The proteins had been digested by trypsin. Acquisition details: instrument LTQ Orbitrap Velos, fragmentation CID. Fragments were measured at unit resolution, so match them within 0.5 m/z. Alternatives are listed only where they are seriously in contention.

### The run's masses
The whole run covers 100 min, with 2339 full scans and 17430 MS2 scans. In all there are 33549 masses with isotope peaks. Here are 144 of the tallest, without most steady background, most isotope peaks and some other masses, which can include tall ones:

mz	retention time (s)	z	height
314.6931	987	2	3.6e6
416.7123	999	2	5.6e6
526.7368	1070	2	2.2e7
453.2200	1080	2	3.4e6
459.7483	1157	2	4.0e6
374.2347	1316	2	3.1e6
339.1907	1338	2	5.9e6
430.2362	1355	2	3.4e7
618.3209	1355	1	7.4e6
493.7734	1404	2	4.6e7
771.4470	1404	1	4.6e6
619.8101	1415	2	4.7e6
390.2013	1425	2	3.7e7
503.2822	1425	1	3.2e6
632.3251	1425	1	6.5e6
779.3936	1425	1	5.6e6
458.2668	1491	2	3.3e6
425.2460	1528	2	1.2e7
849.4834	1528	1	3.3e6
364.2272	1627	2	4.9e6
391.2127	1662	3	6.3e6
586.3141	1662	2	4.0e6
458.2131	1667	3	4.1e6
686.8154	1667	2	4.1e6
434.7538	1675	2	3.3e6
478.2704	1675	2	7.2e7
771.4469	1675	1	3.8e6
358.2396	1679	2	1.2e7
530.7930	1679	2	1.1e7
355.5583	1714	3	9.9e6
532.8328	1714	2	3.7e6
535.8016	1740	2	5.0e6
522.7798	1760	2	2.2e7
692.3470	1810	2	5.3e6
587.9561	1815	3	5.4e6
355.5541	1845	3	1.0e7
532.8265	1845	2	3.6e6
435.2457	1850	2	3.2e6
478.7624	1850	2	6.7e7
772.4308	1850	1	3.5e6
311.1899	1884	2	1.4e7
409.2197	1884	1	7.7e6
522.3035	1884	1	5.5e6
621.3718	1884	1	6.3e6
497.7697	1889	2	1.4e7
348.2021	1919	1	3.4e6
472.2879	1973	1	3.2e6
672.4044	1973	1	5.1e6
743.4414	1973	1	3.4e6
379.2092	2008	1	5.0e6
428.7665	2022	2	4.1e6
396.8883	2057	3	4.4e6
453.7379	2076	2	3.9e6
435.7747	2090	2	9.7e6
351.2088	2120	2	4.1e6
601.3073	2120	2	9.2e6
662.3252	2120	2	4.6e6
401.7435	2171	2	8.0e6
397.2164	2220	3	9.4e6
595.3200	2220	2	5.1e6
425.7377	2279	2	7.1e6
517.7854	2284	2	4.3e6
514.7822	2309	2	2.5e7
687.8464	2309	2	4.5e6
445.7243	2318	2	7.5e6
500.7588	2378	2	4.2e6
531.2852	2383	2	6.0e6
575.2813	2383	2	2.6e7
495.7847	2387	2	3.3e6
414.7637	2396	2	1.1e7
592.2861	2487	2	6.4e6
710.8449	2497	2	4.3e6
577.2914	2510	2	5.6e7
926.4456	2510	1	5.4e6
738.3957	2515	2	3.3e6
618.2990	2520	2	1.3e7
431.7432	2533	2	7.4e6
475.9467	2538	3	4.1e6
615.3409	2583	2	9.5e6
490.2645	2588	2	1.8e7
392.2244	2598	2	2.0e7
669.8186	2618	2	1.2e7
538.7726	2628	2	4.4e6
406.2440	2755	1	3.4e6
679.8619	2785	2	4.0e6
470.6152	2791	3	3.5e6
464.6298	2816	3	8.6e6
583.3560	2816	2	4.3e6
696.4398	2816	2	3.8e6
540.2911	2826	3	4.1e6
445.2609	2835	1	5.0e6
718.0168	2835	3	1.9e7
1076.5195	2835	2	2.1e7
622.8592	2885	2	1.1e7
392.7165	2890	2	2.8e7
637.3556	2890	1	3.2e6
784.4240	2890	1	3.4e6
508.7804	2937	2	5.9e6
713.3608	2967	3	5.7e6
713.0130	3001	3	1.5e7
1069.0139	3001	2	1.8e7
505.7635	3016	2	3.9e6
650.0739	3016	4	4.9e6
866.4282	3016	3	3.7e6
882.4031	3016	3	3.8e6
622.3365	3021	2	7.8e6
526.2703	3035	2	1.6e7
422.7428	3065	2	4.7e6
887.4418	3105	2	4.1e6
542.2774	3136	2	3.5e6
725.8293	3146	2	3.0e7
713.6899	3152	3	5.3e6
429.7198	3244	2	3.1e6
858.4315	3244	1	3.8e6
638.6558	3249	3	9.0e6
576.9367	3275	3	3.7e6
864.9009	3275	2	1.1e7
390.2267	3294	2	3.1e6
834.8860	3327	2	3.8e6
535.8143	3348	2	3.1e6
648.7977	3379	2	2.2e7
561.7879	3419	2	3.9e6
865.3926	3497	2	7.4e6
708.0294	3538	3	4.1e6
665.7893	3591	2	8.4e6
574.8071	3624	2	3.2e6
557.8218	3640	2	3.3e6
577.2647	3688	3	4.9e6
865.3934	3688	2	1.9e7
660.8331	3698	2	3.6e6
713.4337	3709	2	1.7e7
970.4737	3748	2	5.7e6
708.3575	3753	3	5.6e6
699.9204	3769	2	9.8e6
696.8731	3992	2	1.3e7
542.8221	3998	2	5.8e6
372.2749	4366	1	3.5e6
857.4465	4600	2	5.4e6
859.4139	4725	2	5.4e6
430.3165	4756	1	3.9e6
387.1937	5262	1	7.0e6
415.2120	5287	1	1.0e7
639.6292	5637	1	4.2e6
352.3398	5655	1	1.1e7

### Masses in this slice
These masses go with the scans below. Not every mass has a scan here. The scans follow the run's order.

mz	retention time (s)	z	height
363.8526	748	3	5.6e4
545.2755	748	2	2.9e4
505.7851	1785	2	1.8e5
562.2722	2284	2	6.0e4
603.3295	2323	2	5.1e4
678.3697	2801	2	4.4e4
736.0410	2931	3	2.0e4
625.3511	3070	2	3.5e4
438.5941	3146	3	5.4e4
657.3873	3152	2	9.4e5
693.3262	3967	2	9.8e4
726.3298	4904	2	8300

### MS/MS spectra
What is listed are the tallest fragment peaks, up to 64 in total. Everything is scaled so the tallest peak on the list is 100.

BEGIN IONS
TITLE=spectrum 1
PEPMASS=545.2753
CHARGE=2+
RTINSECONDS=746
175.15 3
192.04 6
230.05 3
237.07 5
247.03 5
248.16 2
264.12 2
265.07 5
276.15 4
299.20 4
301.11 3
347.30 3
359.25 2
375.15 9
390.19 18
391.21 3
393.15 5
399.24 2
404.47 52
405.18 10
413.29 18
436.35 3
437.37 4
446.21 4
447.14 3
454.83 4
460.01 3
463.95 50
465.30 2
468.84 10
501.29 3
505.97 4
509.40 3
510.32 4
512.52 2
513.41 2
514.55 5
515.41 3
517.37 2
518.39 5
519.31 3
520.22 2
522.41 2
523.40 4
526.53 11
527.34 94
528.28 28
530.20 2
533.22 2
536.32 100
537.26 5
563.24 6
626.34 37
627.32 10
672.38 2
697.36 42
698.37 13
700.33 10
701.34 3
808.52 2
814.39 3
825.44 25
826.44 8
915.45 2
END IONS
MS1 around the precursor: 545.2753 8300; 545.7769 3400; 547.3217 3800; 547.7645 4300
Fragment annotation:
175.15 → y1
276.15 → y2
390.19 → y3
527.34 → y4
626.34 → y5
697.36 → y6
825.44 → y7
413.29 → y7²⁺
463.95 → y8²⁺
265.07 → b2
393.15 → b3
563.24 → b5
700.33 → b6
814.39 → b7
915.45 → b8
510.32 → y4-NH3
247.03 → b2-H2O
375.15 → b3-H2O
446.21 → b4-H2O
237.07 → a2
536.32 → parent-H2O²⁺
391.21 → y3 13C
528.28 → y4 13C
627.32 → y5 13C
698.37 → y6 13C
701.34 → b6 13C
826.44 → y7 13C
Sequence: YTQAVHNTR (prob. 0.99)

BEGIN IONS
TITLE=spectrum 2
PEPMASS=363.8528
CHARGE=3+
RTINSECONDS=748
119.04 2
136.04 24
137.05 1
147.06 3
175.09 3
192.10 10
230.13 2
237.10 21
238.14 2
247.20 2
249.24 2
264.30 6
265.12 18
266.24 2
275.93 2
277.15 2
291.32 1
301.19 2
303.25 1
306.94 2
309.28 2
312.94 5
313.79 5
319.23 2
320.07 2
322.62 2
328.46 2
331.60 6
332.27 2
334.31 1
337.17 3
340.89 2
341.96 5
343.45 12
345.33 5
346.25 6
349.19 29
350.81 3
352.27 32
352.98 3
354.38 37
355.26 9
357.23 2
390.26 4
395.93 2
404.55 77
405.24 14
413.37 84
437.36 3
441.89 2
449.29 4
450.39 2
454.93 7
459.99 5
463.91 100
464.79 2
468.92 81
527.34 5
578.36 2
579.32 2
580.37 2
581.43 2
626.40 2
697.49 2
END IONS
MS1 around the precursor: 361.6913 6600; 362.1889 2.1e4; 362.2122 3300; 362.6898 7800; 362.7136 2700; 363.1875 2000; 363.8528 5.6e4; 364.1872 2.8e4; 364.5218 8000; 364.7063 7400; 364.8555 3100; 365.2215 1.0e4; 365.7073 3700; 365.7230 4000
Same neutral mass as scan 1, in a different charge state and at about the same time. The peaks in common include that scan's b2, y1, y3, y4, y6, y7²⁺ and y8²⁺.
Fragment annotation:
175.09 → y1
390.26 → y3
527.34 → y4
264.30 → y4²⁺
697.49 → y6
349.19 → y6²⁺
413.37 → y7²⁺
463.91 → y8²⁺
265.12 → b2
350.81 → b6²⁺
237.10 → a2
136.04 → Imm-Y
Sequence: YTQAVHNTR (prob. 0.99)

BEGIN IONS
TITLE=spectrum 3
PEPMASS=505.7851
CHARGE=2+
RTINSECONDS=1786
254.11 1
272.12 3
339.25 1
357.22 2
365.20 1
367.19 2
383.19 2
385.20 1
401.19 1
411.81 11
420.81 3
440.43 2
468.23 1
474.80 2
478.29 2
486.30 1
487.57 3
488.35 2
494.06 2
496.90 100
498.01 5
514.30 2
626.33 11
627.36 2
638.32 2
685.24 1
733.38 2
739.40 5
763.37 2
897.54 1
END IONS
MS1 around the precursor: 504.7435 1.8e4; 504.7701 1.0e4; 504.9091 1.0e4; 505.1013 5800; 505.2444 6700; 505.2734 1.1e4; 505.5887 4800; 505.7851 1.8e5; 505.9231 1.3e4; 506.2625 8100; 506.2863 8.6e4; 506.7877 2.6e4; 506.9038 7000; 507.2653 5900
Fragment annotation:
626.33 → y5
420.81 → y7²⁺
385.20 → b4
514.30 → b5
411.81 → y7-H2O²⁺
440.43 → y8-H2O²⁺
367.19 → b4-H2O
496.90 → parent-H2O²⁺
627.36 → y5 13C
Sequence: LGTLEPQPR (prob. 0.98)

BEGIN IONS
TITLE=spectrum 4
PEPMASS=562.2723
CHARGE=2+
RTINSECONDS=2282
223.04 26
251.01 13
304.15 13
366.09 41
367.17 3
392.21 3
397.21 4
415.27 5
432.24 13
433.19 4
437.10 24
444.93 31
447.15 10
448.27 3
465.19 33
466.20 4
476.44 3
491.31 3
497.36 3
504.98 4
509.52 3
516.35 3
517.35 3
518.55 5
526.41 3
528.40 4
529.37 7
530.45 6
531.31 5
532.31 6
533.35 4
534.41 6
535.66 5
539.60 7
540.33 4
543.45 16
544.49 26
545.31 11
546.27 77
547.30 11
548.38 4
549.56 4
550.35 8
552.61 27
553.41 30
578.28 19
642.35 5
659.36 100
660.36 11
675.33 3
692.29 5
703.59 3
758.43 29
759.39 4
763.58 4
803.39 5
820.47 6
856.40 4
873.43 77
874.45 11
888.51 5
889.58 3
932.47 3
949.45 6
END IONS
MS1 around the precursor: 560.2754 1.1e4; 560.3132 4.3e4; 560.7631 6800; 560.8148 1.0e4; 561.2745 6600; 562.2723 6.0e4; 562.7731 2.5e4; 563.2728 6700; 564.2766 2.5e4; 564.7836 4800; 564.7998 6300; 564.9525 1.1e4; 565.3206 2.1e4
Fragment annotation:
304.15 → y2
432.24 → y3
546.27 → y4
659.36 → y5
758.43 → y6
873.43 → y7
251.01 → b2
366.09 → b3
465.19 → b4
578.28 → b5
692.29 → b6
820.47 → b7
949.45 → b8
415.27 → y3-NH3
642.35 → y5-NH3
856.40 → y7-NH3
447.15 → b4-H2O
675.33 → b6-NH3
803.39 → b7-NH3
932.47 → b8-NH3
223.04 → a2
437.10 → y7²⁺ or a4
553.41 → parent-H2O²⁺
367.17 → b3 13C
433.19 → y3 13C
448.27 → b4-H2O 13C
466.20 → b4 13C
547.30 → y4 13C
660.36 → y5 13C
759.39 → y6 13C
874.45 → y7 13C
Sequence: SYDVLNQER (prob. 0.99)

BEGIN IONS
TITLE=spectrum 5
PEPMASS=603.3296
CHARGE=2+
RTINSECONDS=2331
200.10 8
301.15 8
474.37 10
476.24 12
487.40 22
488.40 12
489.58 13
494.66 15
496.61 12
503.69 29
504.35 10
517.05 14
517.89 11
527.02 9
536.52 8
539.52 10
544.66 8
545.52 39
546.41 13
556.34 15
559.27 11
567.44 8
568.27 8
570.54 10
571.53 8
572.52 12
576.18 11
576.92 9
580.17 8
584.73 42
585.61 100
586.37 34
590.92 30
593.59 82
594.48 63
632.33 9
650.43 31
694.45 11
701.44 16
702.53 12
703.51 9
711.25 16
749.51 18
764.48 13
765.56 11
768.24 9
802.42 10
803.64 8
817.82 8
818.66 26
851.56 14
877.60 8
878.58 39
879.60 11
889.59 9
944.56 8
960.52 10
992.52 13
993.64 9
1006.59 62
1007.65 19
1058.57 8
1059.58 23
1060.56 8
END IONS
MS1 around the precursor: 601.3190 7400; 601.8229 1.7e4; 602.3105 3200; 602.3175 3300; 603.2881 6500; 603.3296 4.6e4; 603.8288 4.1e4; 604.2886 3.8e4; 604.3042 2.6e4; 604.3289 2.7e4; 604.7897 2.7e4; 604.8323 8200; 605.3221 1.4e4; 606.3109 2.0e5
Fragment annotation:
487.40 → y4
650.43 → y5
749.51 → y6
878.58 → y7
1006.59 → y8
200.10 → b2
556.34 → b5
960.52 → b8
1059.58 → b9
701.44 → b6-H2O
879.60 → y7 13C
1007.65 → y8 13C
1060.56 → b9 13C
Sequence: AQQEVYQLVK (prob. 0.99)

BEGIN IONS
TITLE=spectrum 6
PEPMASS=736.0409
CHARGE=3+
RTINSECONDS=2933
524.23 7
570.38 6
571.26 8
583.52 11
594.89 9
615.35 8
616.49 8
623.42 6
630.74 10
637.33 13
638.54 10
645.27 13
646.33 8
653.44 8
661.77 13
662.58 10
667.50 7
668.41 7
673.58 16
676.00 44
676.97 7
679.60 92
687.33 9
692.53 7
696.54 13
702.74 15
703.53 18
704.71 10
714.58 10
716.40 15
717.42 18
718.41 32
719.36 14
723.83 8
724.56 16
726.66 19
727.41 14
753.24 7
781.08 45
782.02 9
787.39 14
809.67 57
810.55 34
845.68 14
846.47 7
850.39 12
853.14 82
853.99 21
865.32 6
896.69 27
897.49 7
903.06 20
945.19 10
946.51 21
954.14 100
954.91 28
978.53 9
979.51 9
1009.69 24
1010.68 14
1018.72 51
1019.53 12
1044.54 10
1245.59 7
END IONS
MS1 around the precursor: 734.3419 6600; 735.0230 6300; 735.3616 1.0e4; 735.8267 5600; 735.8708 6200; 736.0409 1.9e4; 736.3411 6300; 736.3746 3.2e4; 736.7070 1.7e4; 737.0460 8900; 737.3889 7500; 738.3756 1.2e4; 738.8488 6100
Fragment annotation:
645.27 → y7
716.40 → y8
787.39 → y9
583.52 → y13²⁺
676.00 → y15²⁺
781.08 → y17²⁺
809.67 → y18²⁺
853.14 → y19²⁺
896.69 → y20²⁺
954.14 → y21²⁺
1018.72 → y22²⁺
679.60 → y22³⁺
845.68 → b19²⁺
570.38 → y6-H2O
Sequence: GIEN(deam)SSGPLGQGHALAAGAAVAEK (prob. 0.95)

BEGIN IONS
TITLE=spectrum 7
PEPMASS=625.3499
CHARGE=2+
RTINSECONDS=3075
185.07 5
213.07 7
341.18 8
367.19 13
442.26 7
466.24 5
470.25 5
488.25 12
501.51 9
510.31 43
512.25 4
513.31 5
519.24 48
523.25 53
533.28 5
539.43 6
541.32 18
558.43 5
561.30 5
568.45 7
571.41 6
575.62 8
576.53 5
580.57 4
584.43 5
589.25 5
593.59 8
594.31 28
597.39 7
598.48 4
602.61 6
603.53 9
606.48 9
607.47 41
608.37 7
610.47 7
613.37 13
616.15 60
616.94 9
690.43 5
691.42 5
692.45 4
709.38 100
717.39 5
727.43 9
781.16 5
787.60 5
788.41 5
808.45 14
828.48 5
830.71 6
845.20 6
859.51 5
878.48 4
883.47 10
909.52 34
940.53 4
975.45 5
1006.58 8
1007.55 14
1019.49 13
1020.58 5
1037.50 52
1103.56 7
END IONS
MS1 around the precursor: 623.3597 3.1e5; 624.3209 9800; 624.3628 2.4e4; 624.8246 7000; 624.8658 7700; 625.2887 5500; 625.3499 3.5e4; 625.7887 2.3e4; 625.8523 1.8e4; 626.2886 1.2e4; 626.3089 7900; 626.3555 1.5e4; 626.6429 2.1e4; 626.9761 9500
Fragment annotation:
367.19 → y3
466.24 → y4
523.25 → y5
709.38 → y6
808.45 → y7
909.52 → y8
1037.50 → y9
519.24 → y9²⁺
213.07 → b2
341.18 → b3
442.26 → b4
541.32 → b5
727.43 → b6
883.47 → b8
940.53 → b9
1103.56 → b10
1019.49 → y9-H2O
510.31 → y9-H2O²⁺
185.07 → a2
513.31 → a5
616.15 → parent-H2O²⁺
Sequence: VIQTVWGVGYK (prob. 0.99)

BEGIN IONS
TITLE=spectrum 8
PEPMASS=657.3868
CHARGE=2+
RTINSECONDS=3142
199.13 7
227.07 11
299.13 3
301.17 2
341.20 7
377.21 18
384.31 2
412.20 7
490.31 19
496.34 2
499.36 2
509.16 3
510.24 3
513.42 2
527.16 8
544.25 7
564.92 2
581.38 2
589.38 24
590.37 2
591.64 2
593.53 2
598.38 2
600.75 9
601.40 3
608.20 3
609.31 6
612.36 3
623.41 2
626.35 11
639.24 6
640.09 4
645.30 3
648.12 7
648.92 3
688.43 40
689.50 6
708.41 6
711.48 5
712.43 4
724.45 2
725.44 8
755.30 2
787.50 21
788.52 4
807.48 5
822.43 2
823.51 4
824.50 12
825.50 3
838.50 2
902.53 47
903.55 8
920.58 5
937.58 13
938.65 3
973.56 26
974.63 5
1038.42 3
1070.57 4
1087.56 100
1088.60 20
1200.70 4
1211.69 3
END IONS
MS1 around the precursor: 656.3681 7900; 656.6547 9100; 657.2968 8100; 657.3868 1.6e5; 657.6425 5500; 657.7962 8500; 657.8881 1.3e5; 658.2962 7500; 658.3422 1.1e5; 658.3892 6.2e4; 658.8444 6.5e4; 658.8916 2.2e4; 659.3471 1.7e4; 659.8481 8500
Fragment annotation:
377.21 → y3
490.31 → y4
589.38 → y5
688.43 → y6
787.50 → y7
902.53 → y8
973.56 → y9
1087.56 → y10
1200.70 → y11
600.75 → y11²⁺
227.07 → b2
341.20 → b3
412.20 → b4
527.16 → b5
626.35 → b6
725.44 → b7
824.50 → b8
937.58 → b9
1070.57 → y10-NH3
609.31 → b6-NH3
708.41 → b7-NH3
807.48 → b8-NH3
920.58 → b9-NH3
199.13 → a2
384.31 → a4
499.36 → a5
598.38 → a6
590.37 → y5 13C
689.50 → y6 13C
788.52 → y7 13C
825.50 → b8 13C
903.55 → y8 13C
938.65 → b9 13C
974.63 → y9 13C
1088.60 → y10 13C
Sequence: ILNADVVVITEK (prob. 0.99)

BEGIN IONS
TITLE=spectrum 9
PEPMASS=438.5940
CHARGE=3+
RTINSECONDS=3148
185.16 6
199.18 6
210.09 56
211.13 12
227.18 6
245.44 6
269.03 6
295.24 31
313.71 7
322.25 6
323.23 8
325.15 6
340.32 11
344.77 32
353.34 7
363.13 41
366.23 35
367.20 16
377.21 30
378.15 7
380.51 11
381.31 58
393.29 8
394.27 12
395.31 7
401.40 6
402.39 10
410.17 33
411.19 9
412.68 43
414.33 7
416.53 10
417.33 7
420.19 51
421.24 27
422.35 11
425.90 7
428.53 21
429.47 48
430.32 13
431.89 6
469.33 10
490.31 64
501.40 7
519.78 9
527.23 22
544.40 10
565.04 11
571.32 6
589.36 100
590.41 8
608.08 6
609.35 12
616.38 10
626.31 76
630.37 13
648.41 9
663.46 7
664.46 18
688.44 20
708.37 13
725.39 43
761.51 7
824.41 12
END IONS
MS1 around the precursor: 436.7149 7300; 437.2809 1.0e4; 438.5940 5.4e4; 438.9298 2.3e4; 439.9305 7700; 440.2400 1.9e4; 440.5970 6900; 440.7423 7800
The same neutral mass as scan 8, in a different charge state and at about the same time. The peaks in common include scan 8's b5, b6, b7, b8, y3, y4, y5 and y6.
Fragment annotation:
377.21 → y3
490.31 → y4
589.36 → y5
295.24 → y5²⁺
688.44 → y6
344.77 → y6²⁺
544.40 → y10²⁺
227.18 → b2
527.23 → b5
626.31 → b6
313.71 → b6²⁺
725.39 → b7
363.13 → b7²⁺
824.41 → b8
412.68 → b8²⁺
469.33 → b9²⁺
519.78 → b10²⁺
571.32 → y5-H2O
323.23 → b3-H2O
609.35 → b6-NH3
708.37 → b7-NH3
199.18 → a2
394.27 → y7²⁺ or b4-H2O
378.15 → y3 13C
590.41 → y5 13C
Sequence: ILNADVVVITEK (prob. 0.99)

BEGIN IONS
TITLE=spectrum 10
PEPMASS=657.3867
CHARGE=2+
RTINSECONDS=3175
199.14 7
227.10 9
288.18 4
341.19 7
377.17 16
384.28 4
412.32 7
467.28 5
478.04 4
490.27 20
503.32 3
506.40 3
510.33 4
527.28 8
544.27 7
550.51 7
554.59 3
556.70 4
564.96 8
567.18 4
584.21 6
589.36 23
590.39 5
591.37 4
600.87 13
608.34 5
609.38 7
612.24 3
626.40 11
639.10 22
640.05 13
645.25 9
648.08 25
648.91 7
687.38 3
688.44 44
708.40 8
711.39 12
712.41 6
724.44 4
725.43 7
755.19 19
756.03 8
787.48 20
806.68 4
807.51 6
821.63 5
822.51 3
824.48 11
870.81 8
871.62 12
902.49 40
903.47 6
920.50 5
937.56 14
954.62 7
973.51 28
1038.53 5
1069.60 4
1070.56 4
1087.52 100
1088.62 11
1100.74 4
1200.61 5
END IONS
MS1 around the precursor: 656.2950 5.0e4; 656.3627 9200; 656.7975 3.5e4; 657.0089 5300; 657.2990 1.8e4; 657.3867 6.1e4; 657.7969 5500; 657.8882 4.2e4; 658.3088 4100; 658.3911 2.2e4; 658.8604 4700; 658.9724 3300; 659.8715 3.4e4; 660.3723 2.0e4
The same precursor as scan 8. Shared peaks include scan 8's y5, y6, y7, y8, y9, y10, y11 and y11²⁺.
Fragment annotation:
377.17 → y3
490.27 → y4
589.36 → y5
688.44 → y6
787.48 → y7
902.49 → y8
973.51 → y9
1087.52 → y10
544.27 → y10²⁺
1200.61 → y11
600.87 → y11²⁺
227.10 → b2
341.19 → b3
412.32 → b4
527.28 → b5
626.40 → b6
725.43 → b7
824.48 → b8
937.56 → b9
1038.53 → b10
1069.60 → y10-H2O
510.33 → b5-NH3
608.34 → b6-H2O
609.38 → b6-NH3
708.40 → b7-NH3
807.51 → b8-NH3
920.50 → b9-NH3
199.14 → a2
384.28 → a4
590.39 → y5 13C
903.47 → y8 13C
1088.62 → y10 13C
Sequence: ILNADVVVITEK (prob. 0.99)

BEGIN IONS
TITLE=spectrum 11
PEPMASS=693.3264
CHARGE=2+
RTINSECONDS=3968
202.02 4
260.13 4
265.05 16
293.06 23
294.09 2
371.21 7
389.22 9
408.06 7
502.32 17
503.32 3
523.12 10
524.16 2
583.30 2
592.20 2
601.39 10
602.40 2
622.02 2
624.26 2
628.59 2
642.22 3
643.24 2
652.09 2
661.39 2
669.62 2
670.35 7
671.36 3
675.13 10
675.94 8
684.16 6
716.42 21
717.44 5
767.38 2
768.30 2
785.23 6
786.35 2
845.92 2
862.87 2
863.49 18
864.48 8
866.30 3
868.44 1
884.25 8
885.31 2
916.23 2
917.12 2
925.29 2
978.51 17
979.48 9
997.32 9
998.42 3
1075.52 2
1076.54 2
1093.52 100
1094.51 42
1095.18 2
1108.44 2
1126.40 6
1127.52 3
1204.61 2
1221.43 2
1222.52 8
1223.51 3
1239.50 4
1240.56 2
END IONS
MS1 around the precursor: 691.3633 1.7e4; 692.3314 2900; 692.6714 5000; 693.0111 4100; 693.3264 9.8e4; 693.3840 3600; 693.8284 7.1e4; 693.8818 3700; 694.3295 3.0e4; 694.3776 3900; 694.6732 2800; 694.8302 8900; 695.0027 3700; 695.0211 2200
Fragment annotation:
260.13 → y2
389.22 → y3
502.32 → y4
601.39 → y5
716.42 → y6
863.49 → y7
978.51 → y8
1093.52 → y9
1222.52 → y10
293.06 → b2
408.06 → b3
523.12 → b4
670.35 → b5
785.23 → b6
884.25 → b7
997.32 → b8
1126.40 → b9
1239.50 → b10
371.21 → y3-H2O
1075.52 → y9-H2O
652.09 → b5-H2O
866.30 → b7-H2O
1108.44 → b9-H2O
265.05 → a2
642.22 → a5
503.32 → y4 13C
524.16 → b4 13C
602.40 → y5 13C
671.36 → b5 13C
717.44 → y6 13C
786.35 → b6 13C
864.48 → y7 13C
885.31 → b7 13C
979.48 → y8 13C
998.42 → b8 13C
1094.51 → y9 13C
1127.52 → b9 13C
1223.51 → y10 13C
1240.56 → b10 13C
Sequence: YEDDFDVIEIK (prob. 0.99)

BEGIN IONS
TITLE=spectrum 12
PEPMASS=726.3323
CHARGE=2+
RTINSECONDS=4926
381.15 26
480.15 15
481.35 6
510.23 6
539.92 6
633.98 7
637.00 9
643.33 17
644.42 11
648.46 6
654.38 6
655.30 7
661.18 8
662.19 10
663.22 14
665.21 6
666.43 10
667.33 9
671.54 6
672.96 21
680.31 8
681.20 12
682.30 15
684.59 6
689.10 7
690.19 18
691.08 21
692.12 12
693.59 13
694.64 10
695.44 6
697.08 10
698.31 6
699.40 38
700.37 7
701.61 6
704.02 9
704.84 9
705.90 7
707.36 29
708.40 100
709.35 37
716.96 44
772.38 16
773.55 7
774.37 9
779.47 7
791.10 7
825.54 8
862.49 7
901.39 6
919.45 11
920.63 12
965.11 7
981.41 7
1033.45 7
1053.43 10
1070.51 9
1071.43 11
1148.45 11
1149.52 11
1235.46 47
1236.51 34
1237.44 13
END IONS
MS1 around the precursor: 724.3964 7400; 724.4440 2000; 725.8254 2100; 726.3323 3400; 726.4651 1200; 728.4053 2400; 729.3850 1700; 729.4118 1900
Fragment annotation: no ion series assigned
Sequence: no peptide assigned

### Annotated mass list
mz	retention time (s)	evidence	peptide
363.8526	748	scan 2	YTQAVHNTR
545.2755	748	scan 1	YTQAVHNTR
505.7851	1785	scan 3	LGTLEPQPR
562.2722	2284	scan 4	SYDVLNQER
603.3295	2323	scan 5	AQQEVYQLVK
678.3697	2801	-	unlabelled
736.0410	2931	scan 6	GIEN(deam)SSGPLGQGHALAAGAAVAEK
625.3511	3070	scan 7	VIQTVWGVGYK
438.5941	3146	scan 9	ILNADVVVITEK
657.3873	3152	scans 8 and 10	ILNADVVVITEK
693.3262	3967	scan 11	YEDDFDVIEIK
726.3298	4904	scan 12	unlabelled